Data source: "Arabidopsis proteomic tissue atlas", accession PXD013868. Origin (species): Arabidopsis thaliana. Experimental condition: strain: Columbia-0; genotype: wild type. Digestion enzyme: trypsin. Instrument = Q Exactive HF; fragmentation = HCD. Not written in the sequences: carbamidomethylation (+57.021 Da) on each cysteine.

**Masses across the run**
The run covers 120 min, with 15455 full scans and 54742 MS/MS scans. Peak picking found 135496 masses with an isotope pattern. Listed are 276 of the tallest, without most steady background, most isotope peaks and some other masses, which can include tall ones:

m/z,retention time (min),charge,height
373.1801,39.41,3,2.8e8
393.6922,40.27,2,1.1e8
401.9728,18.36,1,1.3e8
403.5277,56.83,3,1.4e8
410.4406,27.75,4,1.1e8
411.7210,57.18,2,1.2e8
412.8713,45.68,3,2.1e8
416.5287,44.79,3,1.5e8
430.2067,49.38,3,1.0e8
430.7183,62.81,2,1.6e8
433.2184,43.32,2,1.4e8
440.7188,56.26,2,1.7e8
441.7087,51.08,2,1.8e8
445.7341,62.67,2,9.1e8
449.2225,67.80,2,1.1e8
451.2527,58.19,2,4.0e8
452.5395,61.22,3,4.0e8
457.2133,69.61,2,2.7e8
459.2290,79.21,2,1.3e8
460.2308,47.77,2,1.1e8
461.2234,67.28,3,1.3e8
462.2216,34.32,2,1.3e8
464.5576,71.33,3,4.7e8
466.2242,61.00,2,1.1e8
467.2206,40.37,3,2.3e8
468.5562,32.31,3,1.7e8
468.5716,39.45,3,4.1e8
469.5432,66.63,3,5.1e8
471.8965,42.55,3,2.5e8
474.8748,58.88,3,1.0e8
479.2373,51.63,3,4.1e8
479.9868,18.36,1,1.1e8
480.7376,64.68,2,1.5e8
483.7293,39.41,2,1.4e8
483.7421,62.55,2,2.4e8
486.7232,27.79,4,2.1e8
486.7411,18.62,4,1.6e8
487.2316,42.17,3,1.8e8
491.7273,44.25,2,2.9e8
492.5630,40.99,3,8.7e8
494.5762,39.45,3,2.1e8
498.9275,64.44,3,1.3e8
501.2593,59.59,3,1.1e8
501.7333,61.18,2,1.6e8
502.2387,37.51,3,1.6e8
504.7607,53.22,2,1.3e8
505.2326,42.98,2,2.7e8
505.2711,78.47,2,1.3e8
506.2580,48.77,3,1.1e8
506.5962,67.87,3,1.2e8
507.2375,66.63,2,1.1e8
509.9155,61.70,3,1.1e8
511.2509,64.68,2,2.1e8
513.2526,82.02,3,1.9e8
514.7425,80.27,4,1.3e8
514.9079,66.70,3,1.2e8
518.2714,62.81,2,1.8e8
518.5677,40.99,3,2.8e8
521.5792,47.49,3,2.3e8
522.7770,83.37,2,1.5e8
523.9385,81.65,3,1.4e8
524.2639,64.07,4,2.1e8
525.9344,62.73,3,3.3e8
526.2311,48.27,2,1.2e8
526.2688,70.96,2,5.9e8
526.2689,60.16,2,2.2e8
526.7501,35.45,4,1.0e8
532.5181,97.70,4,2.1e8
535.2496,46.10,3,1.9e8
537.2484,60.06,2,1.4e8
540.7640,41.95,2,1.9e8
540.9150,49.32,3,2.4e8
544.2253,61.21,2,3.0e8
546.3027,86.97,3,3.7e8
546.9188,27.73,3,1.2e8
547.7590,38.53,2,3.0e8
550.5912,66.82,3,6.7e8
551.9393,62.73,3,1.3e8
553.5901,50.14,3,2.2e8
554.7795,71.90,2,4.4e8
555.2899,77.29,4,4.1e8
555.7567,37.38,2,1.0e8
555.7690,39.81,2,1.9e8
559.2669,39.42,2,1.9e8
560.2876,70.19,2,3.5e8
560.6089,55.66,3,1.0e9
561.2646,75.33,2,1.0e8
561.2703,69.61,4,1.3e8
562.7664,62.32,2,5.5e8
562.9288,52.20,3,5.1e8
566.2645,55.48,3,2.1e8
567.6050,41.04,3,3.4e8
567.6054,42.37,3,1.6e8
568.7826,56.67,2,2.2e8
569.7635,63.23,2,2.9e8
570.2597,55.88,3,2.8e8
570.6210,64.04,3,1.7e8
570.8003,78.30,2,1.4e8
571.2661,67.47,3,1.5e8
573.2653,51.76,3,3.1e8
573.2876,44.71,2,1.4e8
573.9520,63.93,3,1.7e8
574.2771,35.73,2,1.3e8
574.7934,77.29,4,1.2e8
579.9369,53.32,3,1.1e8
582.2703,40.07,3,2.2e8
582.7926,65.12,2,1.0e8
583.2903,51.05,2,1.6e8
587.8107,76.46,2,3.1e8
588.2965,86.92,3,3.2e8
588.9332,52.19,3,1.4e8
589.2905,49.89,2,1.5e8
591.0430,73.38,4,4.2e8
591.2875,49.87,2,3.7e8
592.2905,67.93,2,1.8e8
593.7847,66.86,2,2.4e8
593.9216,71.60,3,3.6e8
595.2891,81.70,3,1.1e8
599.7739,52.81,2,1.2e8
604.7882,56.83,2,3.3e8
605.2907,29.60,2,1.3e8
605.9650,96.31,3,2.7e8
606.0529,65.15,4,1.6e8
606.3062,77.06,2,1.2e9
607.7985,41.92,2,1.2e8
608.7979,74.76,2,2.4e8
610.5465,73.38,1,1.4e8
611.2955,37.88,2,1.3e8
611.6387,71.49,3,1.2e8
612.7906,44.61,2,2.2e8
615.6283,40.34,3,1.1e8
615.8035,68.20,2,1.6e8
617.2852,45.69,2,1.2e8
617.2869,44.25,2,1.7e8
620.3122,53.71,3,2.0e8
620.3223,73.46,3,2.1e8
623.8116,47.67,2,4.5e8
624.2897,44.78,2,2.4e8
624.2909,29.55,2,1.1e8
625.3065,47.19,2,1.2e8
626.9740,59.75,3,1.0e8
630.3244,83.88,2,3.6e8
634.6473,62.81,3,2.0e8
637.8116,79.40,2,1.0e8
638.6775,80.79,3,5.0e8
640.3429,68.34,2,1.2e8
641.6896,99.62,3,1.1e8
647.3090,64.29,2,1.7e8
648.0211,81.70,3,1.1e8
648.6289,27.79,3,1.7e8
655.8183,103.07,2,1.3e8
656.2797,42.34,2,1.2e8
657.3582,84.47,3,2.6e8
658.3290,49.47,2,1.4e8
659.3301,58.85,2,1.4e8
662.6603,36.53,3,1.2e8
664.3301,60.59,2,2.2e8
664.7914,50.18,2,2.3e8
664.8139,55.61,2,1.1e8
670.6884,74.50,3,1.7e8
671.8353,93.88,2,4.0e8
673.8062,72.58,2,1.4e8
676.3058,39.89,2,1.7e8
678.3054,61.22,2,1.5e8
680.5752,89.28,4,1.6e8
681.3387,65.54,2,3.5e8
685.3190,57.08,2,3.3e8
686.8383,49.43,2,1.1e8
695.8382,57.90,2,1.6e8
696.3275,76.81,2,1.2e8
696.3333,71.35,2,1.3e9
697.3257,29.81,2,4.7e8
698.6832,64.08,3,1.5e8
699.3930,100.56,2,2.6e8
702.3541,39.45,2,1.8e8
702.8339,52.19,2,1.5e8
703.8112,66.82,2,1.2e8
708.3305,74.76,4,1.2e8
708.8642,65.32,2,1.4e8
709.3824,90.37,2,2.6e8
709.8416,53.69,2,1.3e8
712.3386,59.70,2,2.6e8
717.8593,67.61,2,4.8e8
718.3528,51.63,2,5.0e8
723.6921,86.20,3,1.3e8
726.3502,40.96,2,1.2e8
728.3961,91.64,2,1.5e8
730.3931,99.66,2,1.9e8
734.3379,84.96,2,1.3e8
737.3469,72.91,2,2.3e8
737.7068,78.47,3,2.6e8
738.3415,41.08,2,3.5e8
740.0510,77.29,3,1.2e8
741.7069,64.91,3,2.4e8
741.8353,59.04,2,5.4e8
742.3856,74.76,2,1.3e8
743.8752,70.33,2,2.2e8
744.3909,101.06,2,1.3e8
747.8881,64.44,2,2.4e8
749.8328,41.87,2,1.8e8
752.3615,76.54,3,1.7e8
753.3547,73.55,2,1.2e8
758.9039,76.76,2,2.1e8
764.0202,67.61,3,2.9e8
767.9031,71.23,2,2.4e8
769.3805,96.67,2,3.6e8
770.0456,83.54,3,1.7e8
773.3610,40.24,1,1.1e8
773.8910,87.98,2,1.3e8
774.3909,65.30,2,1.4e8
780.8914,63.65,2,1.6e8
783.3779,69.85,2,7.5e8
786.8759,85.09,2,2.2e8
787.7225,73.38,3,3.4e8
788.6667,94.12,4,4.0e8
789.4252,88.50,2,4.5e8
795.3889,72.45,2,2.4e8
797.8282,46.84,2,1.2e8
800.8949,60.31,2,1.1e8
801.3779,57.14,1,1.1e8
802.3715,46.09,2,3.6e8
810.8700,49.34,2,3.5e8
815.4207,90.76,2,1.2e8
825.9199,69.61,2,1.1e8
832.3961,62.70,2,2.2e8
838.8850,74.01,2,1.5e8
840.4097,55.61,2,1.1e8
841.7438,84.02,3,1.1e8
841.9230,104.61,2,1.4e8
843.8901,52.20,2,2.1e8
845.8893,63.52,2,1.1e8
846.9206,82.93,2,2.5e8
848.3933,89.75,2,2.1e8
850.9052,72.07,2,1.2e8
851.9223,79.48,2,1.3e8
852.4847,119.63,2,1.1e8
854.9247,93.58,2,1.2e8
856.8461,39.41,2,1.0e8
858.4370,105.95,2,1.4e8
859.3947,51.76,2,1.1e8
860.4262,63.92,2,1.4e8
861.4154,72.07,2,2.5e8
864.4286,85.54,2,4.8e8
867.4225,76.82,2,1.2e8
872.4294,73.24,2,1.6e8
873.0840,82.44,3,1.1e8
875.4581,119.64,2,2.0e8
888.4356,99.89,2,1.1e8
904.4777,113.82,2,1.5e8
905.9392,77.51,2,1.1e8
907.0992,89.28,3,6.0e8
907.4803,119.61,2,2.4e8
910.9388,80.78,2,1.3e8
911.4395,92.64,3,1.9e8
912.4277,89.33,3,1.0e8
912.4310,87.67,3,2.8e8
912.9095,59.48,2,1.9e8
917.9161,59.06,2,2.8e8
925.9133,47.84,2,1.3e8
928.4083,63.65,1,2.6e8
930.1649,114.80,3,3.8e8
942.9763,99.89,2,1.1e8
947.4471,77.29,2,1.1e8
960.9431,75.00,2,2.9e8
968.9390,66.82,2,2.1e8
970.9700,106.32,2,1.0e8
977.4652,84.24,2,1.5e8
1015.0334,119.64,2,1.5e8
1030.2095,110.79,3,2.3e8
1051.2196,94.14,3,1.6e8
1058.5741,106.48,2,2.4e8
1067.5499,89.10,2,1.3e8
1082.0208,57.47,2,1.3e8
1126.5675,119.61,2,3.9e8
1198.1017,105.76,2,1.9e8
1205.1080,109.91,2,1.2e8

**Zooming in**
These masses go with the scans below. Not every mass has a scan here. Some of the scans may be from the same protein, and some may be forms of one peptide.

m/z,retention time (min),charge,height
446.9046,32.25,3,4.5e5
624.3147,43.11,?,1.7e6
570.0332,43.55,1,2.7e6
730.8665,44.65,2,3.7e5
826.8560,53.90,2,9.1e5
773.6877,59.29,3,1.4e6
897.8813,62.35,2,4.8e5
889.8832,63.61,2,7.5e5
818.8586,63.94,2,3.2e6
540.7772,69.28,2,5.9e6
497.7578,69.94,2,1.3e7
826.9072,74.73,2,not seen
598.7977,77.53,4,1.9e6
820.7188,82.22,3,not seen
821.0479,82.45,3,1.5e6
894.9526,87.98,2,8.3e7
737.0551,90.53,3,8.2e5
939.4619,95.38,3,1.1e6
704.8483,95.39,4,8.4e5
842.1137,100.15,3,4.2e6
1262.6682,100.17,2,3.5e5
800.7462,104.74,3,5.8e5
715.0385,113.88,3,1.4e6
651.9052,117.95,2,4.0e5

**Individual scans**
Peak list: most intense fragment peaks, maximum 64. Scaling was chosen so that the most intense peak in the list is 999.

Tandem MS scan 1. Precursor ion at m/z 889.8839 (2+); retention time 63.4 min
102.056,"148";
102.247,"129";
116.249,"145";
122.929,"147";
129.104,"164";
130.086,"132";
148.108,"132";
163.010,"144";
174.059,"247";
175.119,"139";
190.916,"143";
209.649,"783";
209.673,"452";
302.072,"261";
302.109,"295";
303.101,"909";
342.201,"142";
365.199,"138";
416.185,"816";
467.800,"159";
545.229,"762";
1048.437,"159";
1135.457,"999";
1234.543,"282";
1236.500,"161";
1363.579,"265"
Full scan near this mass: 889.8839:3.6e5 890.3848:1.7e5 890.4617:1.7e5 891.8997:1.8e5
What it could be:
#1 [Acetyl]-MEIEVSCSTHDAETK | 90%
Assignments:
- immonium E, 102.06
- y1-H2O+, 129.10
- y1-NH3+, 130.09
- b1+, 174.06
- b2+, 303.10
- IEV internal, 342.20
- b3+, 416.19
- b4+, 545.23
- y9+, 1048.44
- y11+, 1234.54
- y12+, 1363.58

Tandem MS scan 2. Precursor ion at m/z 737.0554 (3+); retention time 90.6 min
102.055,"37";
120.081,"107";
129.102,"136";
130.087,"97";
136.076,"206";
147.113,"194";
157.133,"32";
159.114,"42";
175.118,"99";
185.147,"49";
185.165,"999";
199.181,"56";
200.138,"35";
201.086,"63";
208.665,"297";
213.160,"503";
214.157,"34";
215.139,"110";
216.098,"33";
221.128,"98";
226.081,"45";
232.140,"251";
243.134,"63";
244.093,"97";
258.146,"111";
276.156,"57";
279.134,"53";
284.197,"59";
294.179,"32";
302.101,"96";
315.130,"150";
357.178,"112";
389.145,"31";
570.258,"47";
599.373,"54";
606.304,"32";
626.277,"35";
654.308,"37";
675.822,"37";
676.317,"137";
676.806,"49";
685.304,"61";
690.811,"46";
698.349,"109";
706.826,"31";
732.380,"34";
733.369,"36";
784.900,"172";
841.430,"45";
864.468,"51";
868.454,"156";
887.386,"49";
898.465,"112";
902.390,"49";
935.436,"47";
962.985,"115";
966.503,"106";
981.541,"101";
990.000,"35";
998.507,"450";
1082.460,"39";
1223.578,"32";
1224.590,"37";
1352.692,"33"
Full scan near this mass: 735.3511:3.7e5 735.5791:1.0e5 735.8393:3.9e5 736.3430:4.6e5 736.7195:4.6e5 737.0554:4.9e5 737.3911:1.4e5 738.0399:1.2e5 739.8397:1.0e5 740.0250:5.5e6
What it could be:
#1 VIAENLSEEEIIGLKEM[Oxidation]FK isolated at M+1 | 99%
Assignments:
- immonium E, 102.06
- immonium F, 120.08
- y1-H2O+, 129.10
- y1-NH3+, 130.09
- y1+, 147.11
- a2+, 185.17
- AE internal, 201.09
- b2+, 213.16
- EI-CO internal, 215.14
- EN-CO internal, 216.10
- EN-H2O internal, 226.08
- EI internal, 243.13
- EN internal, 244.09
- KE internal, 258.15
- b3+, 284.20
- y2+, 294.18
- AEN internal, 315.13
- ENL internal, 357.18
- y4+, 570.26
- y5+, 698.35
- y12-H2O++, 732.38
- y13++, 784.90
- y14++, 841.43
- y7+, 868.45
- y15++, 898.47
- y16++, 962.99
- y17-CH4SO++, 966.50
- y8+, 981.54
- y17-NH3++, 990.00
- y17++, 998.51
- y11+, 1352.69

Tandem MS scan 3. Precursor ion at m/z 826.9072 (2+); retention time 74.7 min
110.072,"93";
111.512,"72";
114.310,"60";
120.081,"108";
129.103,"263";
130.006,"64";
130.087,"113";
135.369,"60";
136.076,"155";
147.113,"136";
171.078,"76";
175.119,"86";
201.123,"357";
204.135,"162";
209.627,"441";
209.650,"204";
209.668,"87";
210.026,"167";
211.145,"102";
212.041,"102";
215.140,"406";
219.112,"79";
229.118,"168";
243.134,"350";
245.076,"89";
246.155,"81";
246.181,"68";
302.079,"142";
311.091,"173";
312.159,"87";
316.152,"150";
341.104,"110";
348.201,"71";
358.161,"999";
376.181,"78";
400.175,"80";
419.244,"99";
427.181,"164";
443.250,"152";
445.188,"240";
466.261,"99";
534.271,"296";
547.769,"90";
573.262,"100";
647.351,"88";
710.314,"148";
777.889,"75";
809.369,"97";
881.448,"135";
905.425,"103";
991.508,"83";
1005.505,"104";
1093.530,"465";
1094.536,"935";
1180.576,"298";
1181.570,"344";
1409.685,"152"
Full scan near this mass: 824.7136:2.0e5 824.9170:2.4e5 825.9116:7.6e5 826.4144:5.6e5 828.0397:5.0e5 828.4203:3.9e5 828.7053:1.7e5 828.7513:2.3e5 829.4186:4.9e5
What it could be: none found

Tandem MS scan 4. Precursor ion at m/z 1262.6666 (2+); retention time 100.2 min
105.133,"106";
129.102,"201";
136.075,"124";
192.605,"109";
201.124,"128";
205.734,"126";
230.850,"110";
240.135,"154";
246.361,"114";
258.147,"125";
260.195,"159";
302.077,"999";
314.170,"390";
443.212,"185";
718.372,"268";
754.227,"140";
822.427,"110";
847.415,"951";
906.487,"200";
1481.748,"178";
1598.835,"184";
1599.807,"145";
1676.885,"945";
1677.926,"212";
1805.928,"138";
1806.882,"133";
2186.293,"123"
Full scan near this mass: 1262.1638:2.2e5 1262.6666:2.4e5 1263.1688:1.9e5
What it could be:
#1 DVVEKFEPVGGEITVTYESAILK isolated at M+1 | 90%
Assignments:
- y1-H2O+, 129.10
- immonium Y, 136.08
- y2+, 260.20
- b3+, 314.17
- b4+, 443.21
- b6+, 718.37
- b7+, 847.42
- y8-H2O+, 906.49
- b15+, 1599.81
- y16+, 1676.89
- y17+, 1805.93

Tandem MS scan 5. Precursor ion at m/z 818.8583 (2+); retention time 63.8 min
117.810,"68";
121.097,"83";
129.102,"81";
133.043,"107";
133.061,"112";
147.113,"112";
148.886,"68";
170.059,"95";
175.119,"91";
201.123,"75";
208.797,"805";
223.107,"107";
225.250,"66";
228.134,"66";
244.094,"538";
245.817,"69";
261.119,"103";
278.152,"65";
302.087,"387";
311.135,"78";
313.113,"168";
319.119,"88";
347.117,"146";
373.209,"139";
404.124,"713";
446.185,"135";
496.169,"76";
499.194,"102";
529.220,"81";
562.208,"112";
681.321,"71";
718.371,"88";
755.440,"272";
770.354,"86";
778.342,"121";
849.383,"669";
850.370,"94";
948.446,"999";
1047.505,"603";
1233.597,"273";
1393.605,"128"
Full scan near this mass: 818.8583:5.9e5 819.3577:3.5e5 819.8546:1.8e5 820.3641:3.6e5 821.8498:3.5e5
What it could be:
#1 DQCWVVAENQEMK | 99%
Assignments:
- y1-H2O+, 129.10
- immonium C(cam), 133.04
- y1+, 147.11
- b2+, 244.09
- y2+, 278.15
- CW internal, 347.12
- b3+, 404.12
- CWV internal, 446.19
- y6+, 778.34
- y7+, 849.38
- y8+, 948.45
- y9+, 1047.51
- y10+, 1233.60
- y11+, 1393.61

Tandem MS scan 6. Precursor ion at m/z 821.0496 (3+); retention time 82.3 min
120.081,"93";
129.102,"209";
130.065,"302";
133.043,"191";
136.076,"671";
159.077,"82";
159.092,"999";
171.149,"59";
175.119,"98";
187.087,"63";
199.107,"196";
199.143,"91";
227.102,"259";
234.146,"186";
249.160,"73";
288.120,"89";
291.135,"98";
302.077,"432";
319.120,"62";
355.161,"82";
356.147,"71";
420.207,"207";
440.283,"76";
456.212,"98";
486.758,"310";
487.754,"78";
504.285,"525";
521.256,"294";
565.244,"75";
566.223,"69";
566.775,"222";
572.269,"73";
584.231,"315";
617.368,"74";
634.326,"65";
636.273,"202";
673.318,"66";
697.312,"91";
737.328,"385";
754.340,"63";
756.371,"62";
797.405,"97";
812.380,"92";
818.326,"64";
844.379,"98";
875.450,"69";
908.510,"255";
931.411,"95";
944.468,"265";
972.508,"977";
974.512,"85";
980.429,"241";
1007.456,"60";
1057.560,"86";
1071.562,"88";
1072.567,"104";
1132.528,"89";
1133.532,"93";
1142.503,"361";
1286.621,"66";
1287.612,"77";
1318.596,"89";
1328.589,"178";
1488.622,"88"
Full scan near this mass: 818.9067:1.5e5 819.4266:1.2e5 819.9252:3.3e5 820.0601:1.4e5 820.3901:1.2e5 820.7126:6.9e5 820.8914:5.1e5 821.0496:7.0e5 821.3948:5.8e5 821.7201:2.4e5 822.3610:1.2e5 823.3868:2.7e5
What it could be:
#1 KVYGGDGGSYSAWCPEELPM[Oxidation]LK isolated at M+1 | 90%
Assignments:
- y1-H2O+, 129.10
- immonium C(cam), 133.04
- immonium Y, 136.08
- SA internal, 159.08
- immonium W, 159.09
- PE-CO internal, 199.11
- PE internal, 227.10
- PEE internal, 356.15
- y4-CH4SO+, 440.28
- y8++, 486.76
- y4+, 504.29
- y9++, 566.78
- y5+, 617.37
- y7+, 875.45
- y8-CH4SO+, 908.51
- y8+, 972.51
- y9+, 1132.53
- y9+ M+1, 1133.53
- b12+, 1142.50
- y10+, 1318.60
- b13+, 1328.59
- b14+, 1488.62

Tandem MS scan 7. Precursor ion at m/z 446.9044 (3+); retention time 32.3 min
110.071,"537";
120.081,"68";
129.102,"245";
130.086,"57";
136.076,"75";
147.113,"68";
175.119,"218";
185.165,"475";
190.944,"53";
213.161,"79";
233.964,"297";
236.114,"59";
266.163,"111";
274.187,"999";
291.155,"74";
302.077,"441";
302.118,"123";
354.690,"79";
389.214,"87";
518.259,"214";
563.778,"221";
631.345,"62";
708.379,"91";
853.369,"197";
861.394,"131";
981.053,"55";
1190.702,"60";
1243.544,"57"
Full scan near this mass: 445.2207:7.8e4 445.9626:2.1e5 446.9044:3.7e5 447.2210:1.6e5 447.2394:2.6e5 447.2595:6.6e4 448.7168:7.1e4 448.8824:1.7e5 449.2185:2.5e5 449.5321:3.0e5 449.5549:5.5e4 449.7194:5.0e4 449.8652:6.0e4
What it could be:
#1 LVHKDDIEDVR | 99%
Assignments:
- immonium H, 110.07
- y1+, 175.12
- a2+, 185.17
- b2+, 213.16
- HK internal, 266.16
- y2+, 274.19
- b6++, 354.69
- y3+, 389.21
- y4+, 518.26
- y9++, 563.78
- y5+, 631.35
- b6+, 708.38
- y7+, 861.39

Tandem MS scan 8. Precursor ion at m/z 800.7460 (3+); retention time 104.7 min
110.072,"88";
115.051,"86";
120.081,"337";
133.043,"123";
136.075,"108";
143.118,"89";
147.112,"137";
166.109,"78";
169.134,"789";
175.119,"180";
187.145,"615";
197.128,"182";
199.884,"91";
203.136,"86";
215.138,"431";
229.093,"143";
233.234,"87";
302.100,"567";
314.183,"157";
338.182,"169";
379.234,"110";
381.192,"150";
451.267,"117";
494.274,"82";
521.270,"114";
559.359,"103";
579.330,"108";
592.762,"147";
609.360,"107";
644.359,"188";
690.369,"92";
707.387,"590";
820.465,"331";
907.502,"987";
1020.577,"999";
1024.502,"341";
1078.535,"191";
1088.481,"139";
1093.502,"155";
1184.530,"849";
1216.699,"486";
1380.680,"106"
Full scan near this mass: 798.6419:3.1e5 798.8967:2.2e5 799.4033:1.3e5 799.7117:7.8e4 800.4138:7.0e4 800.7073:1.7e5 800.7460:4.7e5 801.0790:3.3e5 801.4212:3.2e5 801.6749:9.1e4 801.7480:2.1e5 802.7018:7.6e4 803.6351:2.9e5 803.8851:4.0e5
What it could be:
#1 TLDEISHDLCPVLSIQQLYR | 99%
Assignments:
- immonium H, 110.07
- immonium C(cam), 133.04
- immonium Y, 136.08
- y1+, 175.12
- a2+, 187.15
- b2-H2O+, 197.13
- b2+, 215.14
- y2+, 338.18
- y3+, 451.27
- y4+, 579.33
- b10++, 592.76
- y5-NH3+, 690.37
- y5+, 707.39
- y6+, 820.47
- y7+, 907.50
- y8+, 1020.58
- b9+, 1024.50
- b10+, 1184.53
- y10+, 1216.70

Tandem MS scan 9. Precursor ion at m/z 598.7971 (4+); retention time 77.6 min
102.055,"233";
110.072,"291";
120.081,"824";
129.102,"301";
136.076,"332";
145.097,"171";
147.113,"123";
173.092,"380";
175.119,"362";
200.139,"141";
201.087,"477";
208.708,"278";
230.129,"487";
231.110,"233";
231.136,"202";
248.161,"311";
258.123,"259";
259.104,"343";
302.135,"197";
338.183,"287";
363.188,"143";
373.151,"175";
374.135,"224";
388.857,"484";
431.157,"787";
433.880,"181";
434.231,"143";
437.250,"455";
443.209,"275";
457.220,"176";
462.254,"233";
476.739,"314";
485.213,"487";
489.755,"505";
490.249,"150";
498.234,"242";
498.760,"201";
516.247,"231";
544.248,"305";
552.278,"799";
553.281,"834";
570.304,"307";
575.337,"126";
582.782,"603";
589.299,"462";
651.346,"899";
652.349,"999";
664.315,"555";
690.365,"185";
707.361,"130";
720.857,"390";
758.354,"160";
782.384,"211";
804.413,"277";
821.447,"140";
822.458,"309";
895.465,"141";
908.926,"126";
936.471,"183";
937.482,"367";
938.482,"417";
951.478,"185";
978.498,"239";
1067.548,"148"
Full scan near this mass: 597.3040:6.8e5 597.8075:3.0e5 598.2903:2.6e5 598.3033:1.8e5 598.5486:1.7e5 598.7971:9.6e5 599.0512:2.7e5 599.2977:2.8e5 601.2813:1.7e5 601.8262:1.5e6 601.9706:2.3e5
What it could be:
#1 RREFPEHPDYLFNDIVDTK isolated at M+1 | 99%
Assignments:
- immonium E, 102.06
- immonium H, 110.07
- immonium F, 120.08
- y1-H2O+, 129.10
- immonium Y, 136.08
- y1+, 147.11
- y3-H2O++, 173.09
- y2-NH3+, 231.14
- y2+, 248.16
- y3+, 363.19
- b9+++, 388.86
- b10+++, 443.21
- y4+, 462.25
- b7++, 476.74
- y5+, 575.34
- b9++, 582.78
- b10++, 664.32
- y6+, 690.37
- b11++, 720.86
- y7+, 804.41
- b14++, 908.93
- y8+, 951.48

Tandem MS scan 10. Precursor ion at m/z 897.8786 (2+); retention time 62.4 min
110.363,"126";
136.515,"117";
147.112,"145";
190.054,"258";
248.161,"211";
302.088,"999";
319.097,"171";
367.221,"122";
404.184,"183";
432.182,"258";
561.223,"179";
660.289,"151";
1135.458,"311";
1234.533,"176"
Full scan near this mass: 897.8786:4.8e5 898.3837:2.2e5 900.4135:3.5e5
Against scan 1, the neutral mass is about 15.99 Da heavier. The peaks in common include that scan's y11+. Moved by the same mass: scan 1's b1+ to 190.05, b2+ to 319.10, b3+ to 432.18, b4+ to 561.22.
What it could be:
#1 [Acetyl]-M[Oxidation]EIEVSCSTHDAETK | 99%
Assignments:
- y1+, 147.11
- b1+, 190.05
- y2+, 248.16
- b2+, 319.10
- a3+, 404.18
- b3+, 432.18
- b4+, 561.22
- b5+, 660.29
- y10+, 1135.46
- y11+, 1234.53

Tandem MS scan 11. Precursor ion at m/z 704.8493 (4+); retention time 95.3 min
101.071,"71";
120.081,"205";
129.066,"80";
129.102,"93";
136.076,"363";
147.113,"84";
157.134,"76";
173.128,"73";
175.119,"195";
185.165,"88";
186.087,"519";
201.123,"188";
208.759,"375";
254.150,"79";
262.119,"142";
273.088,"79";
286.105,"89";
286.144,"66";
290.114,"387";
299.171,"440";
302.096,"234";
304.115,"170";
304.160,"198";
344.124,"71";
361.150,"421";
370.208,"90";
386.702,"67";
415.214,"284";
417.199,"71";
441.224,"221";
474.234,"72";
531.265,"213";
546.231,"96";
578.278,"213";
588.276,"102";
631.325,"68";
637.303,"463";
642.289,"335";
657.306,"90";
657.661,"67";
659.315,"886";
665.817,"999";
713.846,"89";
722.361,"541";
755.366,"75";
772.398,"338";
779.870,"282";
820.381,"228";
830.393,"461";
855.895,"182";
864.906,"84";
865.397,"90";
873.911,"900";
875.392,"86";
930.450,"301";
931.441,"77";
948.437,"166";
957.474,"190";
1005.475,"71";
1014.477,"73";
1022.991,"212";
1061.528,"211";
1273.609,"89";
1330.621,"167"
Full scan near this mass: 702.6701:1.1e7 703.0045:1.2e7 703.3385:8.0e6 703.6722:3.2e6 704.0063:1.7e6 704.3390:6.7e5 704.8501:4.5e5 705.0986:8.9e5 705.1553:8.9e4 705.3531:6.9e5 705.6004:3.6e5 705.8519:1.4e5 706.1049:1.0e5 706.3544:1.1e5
What it could be:
#1 W[Dioxidation]AAINAIGQLSTDLGPDLQNQHHER | 90%
Assignments:
- immonium Q, 101.07
- LS-CO internal, 173.13
- y1+, 175.12
- NA internal, 186.09
- LS internal, 201.12
- a2+, 262.12
- STD-H2O internal, 286.11
- b2+, 290.11
- AIN internal, 299.17
- STD internal, 304.12
- y2+, 304.16
- b3+, 361.15
- AAIN internal, 370.21
- LSTD internal, 417.20
- y3+, 441.22
- b4+, 474.23
- y8++, 531.27
- y4+, 578.28
- b5+, 588.28
- y10++, 637.30
- b6-NH3+, 642.29
- y11-NH3++, 657.31
- b6+, 659.32
- y11++, 665.82
- y12-NH3++, 713.85
- y12++, 722.36
- b7-NH3+, 755.37
- b7+, 772.40
- y13++, 779.87
- y6+, 820.38
- y14++, 830.39
- y15-H2O++, 864.91
- y15-NH3++, 865.40
- y15++, 873.91
- y16++, 930.45
- y7+, 948.44
- b9+, 957.47
- y18-NH3++, 1014.48
- y18++, 1022.99
- y8+, 1061.53
- y10+, 1273.61
- y11+, 1330.62

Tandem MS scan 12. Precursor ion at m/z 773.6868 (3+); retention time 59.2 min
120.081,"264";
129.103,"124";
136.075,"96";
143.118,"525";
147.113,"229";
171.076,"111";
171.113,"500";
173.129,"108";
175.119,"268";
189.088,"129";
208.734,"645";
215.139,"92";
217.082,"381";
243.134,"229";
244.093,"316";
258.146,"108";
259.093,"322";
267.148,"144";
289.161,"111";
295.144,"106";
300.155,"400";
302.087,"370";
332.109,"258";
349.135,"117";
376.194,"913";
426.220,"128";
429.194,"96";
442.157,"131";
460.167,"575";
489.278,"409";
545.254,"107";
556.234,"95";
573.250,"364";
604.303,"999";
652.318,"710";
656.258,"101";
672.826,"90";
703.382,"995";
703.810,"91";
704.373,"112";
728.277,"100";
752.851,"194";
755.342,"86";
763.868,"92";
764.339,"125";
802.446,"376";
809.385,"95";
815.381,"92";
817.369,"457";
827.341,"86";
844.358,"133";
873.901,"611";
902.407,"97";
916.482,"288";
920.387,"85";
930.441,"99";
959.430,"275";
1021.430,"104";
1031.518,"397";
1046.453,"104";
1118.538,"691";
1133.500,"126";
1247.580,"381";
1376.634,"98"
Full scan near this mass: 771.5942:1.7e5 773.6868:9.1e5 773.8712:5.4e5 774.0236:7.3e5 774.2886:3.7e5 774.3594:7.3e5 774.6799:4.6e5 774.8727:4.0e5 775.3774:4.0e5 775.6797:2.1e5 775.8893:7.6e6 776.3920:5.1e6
What it could be:
#1 TDDQIIEVASNSSGSYPENHR | 99%
Assignments:
- immonium Y, 136.08
- y1+, 175.12
- a2+, 189.09
- b2+, 217.08
- VAS internal, 258.15
- b3+, 332.11
- y3+, 426.22
- b4-H2O+, 442.16
- b4+, 460.17
- a5+, 545.25
- b5-NH3+, 556.23
- b5+, 573.25
- y5+, 652.32
- y14++, 752.85
- b7+, 815.38
- y15++, 817.37
- y16++, 873.90
- y7+, 902.41
- y17++, 930.44
- y8+, 959.43
- y9+, 1046.45
- y10+, 1133.50
Apparently also in the isolation window: GLEESDNVVDISNR/2 at m/z 773.87, with b2+ 171.11, y2+ 289.16, b3+ 300.16, y3+ 376.19, y4+ 489.28, y5+ 604.30, y7+ 802.45, y8+ 916.48, y9+ 1031.52, y10+ 1118.54, y11+ 1247.58, y12+ 1376.63

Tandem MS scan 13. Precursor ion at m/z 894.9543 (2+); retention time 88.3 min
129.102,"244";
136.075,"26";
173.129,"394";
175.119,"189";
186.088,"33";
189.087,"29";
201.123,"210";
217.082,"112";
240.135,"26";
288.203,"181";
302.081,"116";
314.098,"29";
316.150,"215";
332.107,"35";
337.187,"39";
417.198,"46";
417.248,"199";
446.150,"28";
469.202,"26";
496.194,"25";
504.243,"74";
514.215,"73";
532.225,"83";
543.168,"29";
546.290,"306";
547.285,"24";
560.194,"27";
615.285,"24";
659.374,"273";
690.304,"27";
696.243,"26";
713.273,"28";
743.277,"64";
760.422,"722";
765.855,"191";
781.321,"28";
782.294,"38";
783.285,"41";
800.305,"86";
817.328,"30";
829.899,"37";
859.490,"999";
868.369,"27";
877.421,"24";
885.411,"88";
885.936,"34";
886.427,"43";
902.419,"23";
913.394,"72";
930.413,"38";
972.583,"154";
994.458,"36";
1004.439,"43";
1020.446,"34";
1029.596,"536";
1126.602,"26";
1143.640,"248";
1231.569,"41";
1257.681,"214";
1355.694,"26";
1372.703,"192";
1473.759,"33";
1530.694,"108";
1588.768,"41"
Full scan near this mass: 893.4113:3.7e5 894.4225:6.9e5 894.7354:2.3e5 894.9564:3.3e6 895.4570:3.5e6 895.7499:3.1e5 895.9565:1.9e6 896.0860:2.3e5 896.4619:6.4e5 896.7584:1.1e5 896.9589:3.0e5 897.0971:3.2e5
What it could be:
#1 SLDTDNNGIVTLEELR | 99%
Assignments:
- a2+, 173.13
- y1+, 175.12
- DT-CO internal, 189.09
- b2+, 201.12
- DT internal, 217.08
- y2+, 288.20
- DTD-H2O internal, 314.10
- b3+, 316.15
- DTD internal, 332.11
- b4+, 417.20
- y3+, 417.25
- DTDN internal, 446.15
- b5-H2O+, 514.22
- b5+, 532.23
- y4+, 546.29
- y5+, 659.37
- y6+, 760.42
- b8-NH3+, 800.31
- b8+, 817.33
- y7+, 859.49
- a9+, 902.42
- b9-NH3+, 913.39
- b9+, 930.41
- y8+, 972.58
- y9+, 1029.60
- y10-NH3+, 1126.60
- y10+, 1143.64
- y11+, 1257.68
- y12-NH3+, 1355.69
- y12+, 1372.70
- y13+, 1473.76

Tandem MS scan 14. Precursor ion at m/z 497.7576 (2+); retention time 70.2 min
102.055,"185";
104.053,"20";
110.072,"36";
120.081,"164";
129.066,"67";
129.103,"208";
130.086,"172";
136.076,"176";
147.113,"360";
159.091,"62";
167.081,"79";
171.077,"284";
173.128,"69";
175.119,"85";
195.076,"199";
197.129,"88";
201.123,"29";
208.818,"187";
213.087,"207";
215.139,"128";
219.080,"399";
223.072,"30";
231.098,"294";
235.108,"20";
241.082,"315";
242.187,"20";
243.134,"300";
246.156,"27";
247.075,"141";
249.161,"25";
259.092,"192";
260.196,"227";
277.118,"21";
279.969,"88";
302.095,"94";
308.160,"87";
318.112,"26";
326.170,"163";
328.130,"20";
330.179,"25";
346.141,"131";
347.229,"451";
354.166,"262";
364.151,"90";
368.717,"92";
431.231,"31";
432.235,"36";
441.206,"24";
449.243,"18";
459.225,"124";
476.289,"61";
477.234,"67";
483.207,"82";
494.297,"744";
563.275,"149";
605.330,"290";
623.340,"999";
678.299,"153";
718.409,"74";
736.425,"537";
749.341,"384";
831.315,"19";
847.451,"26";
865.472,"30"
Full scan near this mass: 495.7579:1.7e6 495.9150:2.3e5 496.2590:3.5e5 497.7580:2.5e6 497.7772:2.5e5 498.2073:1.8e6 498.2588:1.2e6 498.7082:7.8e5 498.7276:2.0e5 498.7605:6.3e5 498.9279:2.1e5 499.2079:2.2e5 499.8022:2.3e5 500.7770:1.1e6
What it could be:
#1 EEIEFSIK | 99%
Assignments:
- a1+, 102.06
- immonium F, 120.08
- y1-H2O+, 129.10
- y1-NH3+, 130.09
- y1+, 147.11
- SI-CO internal, 173.13
- SI internal, 201.12
- EI-CO internal, 215.14
- a2+, 231.10
- FS internal, 235.11
- b2-H2O+, 241.08
- y2-H2O+, 242.19
- EI internal, 243.13
- b2+, 259.09
- y2+, 260.20
- EF internal, 277.12
- EFS-H2O internal, 346.14
- y3+, 347.23
- b3-H2O+, 354.17
- EFS internal, 364.15
- y6++, 368.72
- y4-H2O+, 476.29
- IEFS internal, 477.23
- b4-H2O+, 483.21
- y4+, 494.30
- y5-H2O+, 605.33
- y5+, 623.34
- y6-H2O+, 718.41
- y6+, 736.43
- y7-H2O+, 847.45
- y7+, 865.47

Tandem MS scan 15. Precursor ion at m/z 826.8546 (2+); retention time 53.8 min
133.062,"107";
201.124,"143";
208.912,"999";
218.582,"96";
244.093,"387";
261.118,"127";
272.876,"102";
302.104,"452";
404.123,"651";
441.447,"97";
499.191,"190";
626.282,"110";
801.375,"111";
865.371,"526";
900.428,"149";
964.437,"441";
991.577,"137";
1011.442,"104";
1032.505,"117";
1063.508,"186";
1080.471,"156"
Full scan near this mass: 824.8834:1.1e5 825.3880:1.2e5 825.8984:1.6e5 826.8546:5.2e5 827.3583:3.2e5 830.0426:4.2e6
Against scan 5, this peptide measures about 15.99 Da heavier. The peaks in common include that scan's b2+ and b3+. Shifted by that mass: scan 5's y7+ to 865.37, y8+ to 964.44, y9+ to 1063.51.
What it could be:
#1 DQCWVVAENQEM[Oxidation]K | 90%
Assignments:
- b2+, 244.09
- b3+, 404.12
- y7-CH4SO+, 801.38
- y7+, 865.37
- y8+, 964.44
- y9+, 1063.51

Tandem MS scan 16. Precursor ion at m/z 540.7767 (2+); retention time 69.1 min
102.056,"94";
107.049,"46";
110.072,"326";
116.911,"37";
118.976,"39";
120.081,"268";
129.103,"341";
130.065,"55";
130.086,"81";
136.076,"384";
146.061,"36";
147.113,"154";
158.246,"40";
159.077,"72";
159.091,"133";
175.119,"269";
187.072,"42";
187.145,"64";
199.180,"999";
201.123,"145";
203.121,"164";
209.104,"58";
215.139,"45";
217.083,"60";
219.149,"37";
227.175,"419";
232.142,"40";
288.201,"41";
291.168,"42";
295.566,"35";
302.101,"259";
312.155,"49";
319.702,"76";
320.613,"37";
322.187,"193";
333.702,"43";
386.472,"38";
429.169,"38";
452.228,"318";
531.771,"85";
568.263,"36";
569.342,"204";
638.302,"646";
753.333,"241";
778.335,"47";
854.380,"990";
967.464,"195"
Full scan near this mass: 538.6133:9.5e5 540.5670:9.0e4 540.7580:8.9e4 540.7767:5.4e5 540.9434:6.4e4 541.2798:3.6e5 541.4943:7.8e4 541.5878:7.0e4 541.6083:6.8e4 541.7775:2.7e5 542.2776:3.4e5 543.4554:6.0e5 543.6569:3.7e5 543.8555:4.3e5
What it could be:
#1 ILTDWGYGR | 99%
Assignments:
- immonium Y, 136.08
- immonium W, 159.09
- y1+, 175.12
- LT-CO internal, 187.15
- a2+, 199.18
- LT internal, 215.14
- TD internal, 217.08
- b2+, 227.18
- y2+, 232.14
- y4+, 452.23
- precursor-H2O++, 531.77
- y5+, 638.30
- y6+, 753.33
- y7+, 854.38
- y8+, 967.46

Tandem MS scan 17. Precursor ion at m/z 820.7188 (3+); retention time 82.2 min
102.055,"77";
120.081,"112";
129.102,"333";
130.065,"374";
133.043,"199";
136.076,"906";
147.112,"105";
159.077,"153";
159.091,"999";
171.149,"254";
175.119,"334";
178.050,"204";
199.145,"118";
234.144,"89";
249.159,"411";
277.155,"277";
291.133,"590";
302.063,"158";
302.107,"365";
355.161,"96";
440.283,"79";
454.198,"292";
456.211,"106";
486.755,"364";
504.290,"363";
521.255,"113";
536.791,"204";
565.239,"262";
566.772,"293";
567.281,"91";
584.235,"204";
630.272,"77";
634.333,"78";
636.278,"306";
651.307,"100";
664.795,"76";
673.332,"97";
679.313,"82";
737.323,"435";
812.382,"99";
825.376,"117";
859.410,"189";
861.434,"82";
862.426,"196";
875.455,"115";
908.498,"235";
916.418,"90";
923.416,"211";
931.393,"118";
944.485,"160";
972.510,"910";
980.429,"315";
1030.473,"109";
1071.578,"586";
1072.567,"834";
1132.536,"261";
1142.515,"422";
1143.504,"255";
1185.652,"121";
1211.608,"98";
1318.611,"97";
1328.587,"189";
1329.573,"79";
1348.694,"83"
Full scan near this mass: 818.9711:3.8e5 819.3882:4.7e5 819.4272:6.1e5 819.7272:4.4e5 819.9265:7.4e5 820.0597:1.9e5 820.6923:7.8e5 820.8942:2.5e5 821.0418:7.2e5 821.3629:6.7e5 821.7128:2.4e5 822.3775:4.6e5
What it could be:
#1 KVYGGDGGSYSAWCPEELPM[Oxidation]LK | 80%
#2 something unlisted | 20%
Assignments:
- immonium E, 102.06
- y1-H2O+, 129.10
- immonium C(cam), 133.04
- immonium Y, 136.08
- y1+, 147.11
- immonium W, 159.09
- y4-CH4SO+, 440.28
- y8++, 486.76
- y4+, 504.29
- y9++, 566.77
- y10-NH3++, 651.31
- b13++, 664.80
- y7+, 875.46
- y8+, 972.51
- y9+, 1132.54
- b12+, 1142.52
- y10+, 1318.61
- b13+, 1328.59

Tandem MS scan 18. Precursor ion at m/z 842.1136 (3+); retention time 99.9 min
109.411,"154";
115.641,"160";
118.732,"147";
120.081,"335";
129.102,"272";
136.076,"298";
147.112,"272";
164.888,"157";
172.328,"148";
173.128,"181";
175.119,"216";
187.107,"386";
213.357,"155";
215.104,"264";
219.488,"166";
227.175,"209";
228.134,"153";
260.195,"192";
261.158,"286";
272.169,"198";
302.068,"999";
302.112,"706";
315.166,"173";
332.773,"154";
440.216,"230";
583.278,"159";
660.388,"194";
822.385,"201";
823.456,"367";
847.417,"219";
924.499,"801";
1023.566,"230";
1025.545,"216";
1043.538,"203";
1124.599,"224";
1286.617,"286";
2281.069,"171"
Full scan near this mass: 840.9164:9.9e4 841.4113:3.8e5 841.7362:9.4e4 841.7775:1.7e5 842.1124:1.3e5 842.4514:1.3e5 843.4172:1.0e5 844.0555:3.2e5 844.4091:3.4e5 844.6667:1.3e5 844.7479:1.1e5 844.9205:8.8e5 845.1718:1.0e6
What it could be:
#1 DVVEKFEPVGGEITVTYESAILK isolated at M+1 | 99%
Assignments:
- immonium F, 120.08
- y1-H2O+, 129.10
- immonium Y, 136.08
- y1+, 147.11
- a2+, 187.11
- b2+, 215.10
- IL internal, 227.18
- y2+, 260.20
- y6+, 660.39
- y7+, 823.46
- b7+, 847.42
- y8+, 924.50
- y9+, 1023.57
- b9+, 1043.54
- y10+, 1124.60
- b12+, 1286.62

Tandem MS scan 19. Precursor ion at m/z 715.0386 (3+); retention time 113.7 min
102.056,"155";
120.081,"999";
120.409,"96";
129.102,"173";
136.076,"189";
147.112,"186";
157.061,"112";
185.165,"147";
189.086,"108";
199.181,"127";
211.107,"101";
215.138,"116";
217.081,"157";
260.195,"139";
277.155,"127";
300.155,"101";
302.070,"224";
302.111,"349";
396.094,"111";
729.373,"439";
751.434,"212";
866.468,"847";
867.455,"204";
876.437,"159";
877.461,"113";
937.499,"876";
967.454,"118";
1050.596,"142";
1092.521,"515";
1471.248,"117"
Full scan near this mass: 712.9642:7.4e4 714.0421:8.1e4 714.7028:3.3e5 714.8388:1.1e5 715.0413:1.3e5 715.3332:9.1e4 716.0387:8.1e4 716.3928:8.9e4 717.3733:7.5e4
What it could be:
#1 SDGKLEVFSELADTYNLLK isolated at M+1 | 90%
Assignments:
- immonium E, 102.06
- immonium F, 120.08
- y1-H2O+, 129.10
- immonium Y, 136.08
- y1+, 147.11
- SE-CO internal, 189.09
- SE internal, 217.08
- y2+, 260.20
- LAD internal, 300.16
- b7+, 729.37
- y6+, 751.43
- y7+, 866.47
- b8+, 876.44
- y8+, 937.50
- y9+, 1050.60
- b10+, 1092.52

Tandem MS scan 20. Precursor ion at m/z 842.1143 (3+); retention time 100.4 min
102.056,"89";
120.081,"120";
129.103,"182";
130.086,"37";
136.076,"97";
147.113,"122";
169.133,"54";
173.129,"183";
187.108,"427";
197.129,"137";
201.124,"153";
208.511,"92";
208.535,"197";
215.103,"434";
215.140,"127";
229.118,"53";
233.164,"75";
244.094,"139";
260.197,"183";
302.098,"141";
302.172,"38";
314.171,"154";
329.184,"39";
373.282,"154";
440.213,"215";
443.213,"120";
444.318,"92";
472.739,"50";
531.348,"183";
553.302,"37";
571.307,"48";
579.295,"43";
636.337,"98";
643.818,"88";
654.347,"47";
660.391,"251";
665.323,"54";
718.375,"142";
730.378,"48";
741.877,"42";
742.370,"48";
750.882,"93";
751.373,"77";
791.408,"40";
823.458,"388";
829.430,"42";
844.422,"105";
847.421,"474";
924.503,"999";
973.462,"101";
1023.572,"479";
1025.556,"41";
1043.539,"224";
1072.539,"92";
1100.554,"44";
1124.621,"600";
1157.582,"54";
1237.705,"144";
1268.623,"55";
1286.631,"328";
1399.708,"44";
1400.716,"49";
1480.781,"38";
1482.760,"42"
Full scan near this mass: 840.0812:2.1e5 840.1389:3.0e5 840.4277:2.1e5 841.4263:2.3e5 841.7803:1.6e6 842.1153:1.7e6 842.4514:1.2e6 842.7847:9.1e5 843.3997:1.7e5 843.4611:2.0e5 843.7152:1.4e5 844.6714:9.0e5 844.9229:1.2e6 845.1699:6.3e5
What it could be:
#1 DVVEKFEPVGGEITVTYESAILK isolated at M+1 | 99%
Assignments:
- immonium E, 102.06
- immonium F, 120.08
- y1-H2O+, 129.10
- y1-NH3+, 130.09
- immonium Y, 136.08
- y1+, 147.11
- PV-CO internal, 169.13
- TV-CO internal, 173.13
- a2+, 187.11
- PV internal, 197.13
- TV internal, 201.12
- b2+, 215.10
- IT internal, 215.14
- VE internal, 229.12
- GGE internal, 244.09
- y2+, 260.20
- TVT internal, 302.17
- b3+, 314.17
- y3+, 373.28
- PVGGE internal, 440.21
- b4+, 443.21
- y4+, 444.32
- b8++, 472.74
- y5+, 531.35
- b5-H2O+, 553.30
- b5+, 571.31
- b11++, 579.30
- b12++, 643.82
- y6+, 660.39
- b6+, 718.38
- b14-H2O++, 741.88
- b14-NH3++, 742.37
- b14++, 750.88
- b15-H2O++, 791.41
- y7+, 823.46
- b7+, 847.42
- y8+, 924.50
- y9+, 1023.57
- b9+, 1043.54
- b10+, 1100.55
- y10+, 1124.62
- b11+, 1157.58
- y11+, 1237.71
- b12-H2O+, 1268.62
- b12+, 1286.63
- b13+, 1399.71
- b13+ M+1, 1400.72
- y14+, 1480.78
- b14-H2O+, 1482.76

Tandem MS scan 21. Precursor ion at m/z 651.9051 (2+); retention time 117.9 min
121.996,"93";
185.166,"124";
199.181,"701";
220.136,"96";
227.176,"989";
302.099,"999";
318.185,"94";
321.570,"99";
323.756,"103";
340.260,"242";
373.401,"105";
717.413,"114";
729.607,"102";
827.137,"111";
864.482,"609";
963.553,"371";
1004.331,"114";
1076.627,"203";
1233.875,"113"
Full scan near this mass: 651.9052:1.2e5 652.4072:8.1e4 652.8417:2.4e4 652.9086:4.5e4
What it could be:
#1 ILIVFAEVLTGK | 90%
Assignments:
- a2+, 199.18
- b2+, 227.18
- b3+, 340.26
- y7+, 717.41
- y8+, 864.48
- y9+, 963.55
- y10+, 1076.63

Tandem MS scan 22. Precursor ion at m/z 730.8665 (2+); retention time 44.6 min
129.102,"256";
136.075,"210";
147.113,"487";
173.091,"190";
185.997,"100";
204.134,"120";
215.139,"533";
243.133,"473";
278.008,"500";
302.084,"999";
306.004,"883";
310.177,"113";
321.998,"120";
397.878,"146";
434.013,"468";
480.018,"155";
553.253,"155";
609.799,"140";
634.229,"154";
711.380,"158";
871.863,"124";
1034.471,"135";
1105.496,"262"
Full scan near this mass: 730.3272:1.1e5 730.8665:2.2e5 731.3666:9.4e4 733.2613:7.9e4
What it could be:
#1 EIIAEVDTDRDGK | 90%
Assignments:
- y1-H2O+, 129.10
- y1+, 147.11
- y2+, 204.13
- a2+, 215.14
- b2+, 243.13
- y10++, 553.25
- y11++, 609.80
- y9+, 1034.47

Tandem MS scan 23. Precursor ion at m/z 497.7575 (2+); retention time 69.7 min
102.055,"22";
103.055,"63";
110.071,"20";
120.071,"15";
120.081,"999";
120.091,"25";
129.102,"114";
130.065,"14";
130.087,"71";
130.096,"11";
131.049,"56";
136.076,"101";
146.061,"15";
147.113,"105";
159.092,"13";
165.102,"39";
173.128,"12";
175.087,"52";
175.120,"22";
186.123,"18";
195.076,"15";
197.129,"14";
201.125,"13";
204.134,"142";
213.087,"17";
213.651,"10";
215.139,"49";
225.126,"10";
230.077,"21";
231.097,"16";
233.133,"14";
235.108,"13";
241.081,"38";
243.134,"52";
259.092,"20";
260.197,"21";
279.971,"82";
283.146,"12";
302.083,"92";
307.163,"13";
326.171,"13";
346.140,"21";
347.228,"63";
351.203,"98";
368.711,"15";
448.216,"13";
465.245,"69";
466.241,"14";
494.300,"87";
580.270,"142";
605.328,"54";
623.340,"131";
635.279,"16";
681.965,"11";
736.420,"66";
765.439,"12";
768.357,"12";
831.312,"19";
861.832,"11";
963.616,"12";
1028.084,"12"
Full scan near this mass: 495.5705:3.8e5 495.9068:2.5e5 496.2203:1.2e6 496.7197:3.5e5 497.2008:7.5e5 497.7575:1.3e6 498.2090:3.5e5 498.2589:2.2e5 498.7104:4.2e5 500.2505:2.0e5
Same precursor as scan 14. The peaks in common include scan 14's b2+, y1+, y2+, y3+, y4+, y5+, y6+ and y6++.
What it could be:
#1 EEIEFSIK | 99%
Assignments:
- a1+, 102.06
- immonium F, 120.08
- y1-H2O+, 129.10
- y1-NH3+, 130.09
- y1+, 147.11
- SI-CO internal, 173.13
- SI internal, 201.13
- EI-CO internal, 215.14
- a2+, 231.10
- FS internal, 235.11
- b2-H2O+, 241.08
- EI internal, 243.13
- b2+, 259.09
- y2+, 260.20
- y3+, 347.23
- y6++, 368.71
- y4+, 494.30
- y5-H2O+, 605.33
- y5+, 623.34
- y6+, 736.42

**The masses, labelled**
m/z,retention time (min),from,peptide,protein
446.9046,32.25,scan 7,LVHKDDIEDVR,CPK3
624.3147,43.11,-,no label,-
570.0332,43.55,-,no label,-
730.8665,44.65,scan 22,EIIAEVDTDRDGK,CPK3
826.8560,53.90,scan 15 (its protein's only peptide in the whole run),DQCWVVAENQEM[Oxidation]K,hypothetical protein (A0A7G2DQU3) (rests on one peptide)
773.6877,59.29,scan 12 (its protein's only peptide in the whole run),TDDQIIEVASNSSGSYPENHR,hypothetical protein (A0A7G2DU45) (rests on one peptide)
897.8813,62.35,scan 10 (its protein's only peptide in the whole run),[Acetyl]-M[Oxidation]EIEVSCSTHDAETK,RING finger protein (A0A1P8B5V8) (rests on one peptide)
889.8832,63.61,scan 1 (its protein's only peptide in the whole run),[Acetyl]-MEIEVSCSTHDAETK,RING finger protein (A0A1P8B5V8) (rests on one peptide)
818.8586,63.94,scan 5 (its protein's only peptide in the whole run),DQCWVVAENQEMK,hypothetical protein (A0A7G2DQU3) (rests on one peptide)
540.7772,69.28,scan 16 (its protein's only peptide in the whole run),ILTDWGYGR,GALS2 (or a close relative) (rests on one peptide)
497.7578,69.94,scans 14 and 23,EEIEFSIK,UGT74F1 (or a close relative)
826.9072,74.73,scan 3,no label,-
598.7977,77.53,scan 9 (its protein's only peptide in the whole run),RREFPEHPDYLFNDIVDTK isolated at M+1,NIT3 (rests on one peptide)
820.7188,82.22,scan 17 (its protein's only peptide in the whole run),KVYGGDGGSYSAWCPEELPM[Oxidation]LK (uncertain),"hypothetical protein (A0A7G2DV64), if the peptide is right (rests on one peptide)"
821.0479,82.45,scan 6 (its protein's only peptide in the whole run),KVYGGDGGSYSAWCPEELPM[Oxidation]LK isolated at M+1,hypothetical protein (A0A7G2DV64) (rests on one peptide)
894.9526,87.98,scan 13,SLDTDNNGIVTLEELR,CPK3
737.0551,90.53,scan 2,VIAENLSEEEIIGLKEM[Oxidation]FK isolated at M+1,CPK3
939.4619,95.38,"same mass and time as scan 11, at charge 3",W[Dioxidation]AAINAIGQLSTDLGPDLQNQHHER,Emb2734 (A0A178UQ41)
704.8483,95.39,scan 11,W[Dioxidation]AAINAIGQLSTDLGPDLQNQHHER,Emb2734 (A0A178UQ41)
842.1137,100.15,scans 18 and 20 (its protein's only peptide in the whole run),DVVEKFEPVGGEITVTYESAILK isolated at M+1,hypothetical protein (A0A7G2E3Q4) (rests on one peptide)
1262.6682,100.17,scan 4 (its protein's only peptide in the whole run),DVVEKFEPVGGEITVTYESAILK isolated at M+1,hypothetical protein (A0A7G2E3Q4) (rests on one peptide)
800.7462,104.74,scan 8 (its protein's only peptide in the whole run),TLDEISHDLCPVLSIQQLYR,XI-C (rests on one peptide)
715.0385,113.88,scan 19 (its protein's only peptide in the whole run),SDGKLEVFSELADTYNLLK isolated at M+1,Polymerase/histidinol phosphatase N-terminal domain-containing protein (A0A178VTS0) (rests on one peptide)
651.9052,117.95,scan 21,ILIVFAEVLTGK,Emb2734 (A0A178UQ41)

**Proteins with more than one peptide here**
- Scans 2, 7, 13 and 22: 4 peptides of Calcium-dependent protein kinase 3 (CPK3, Q42479). These scans cover residues 114-124, 371-405 and 493-505 of its 529 residues.
- Scans 11 and 21: 2 peptides of Emb2734 (AXX17_At5g19740, A0A178UQ41). These scans cover residues 437-461 and 1057-1068 of its 1116 residues.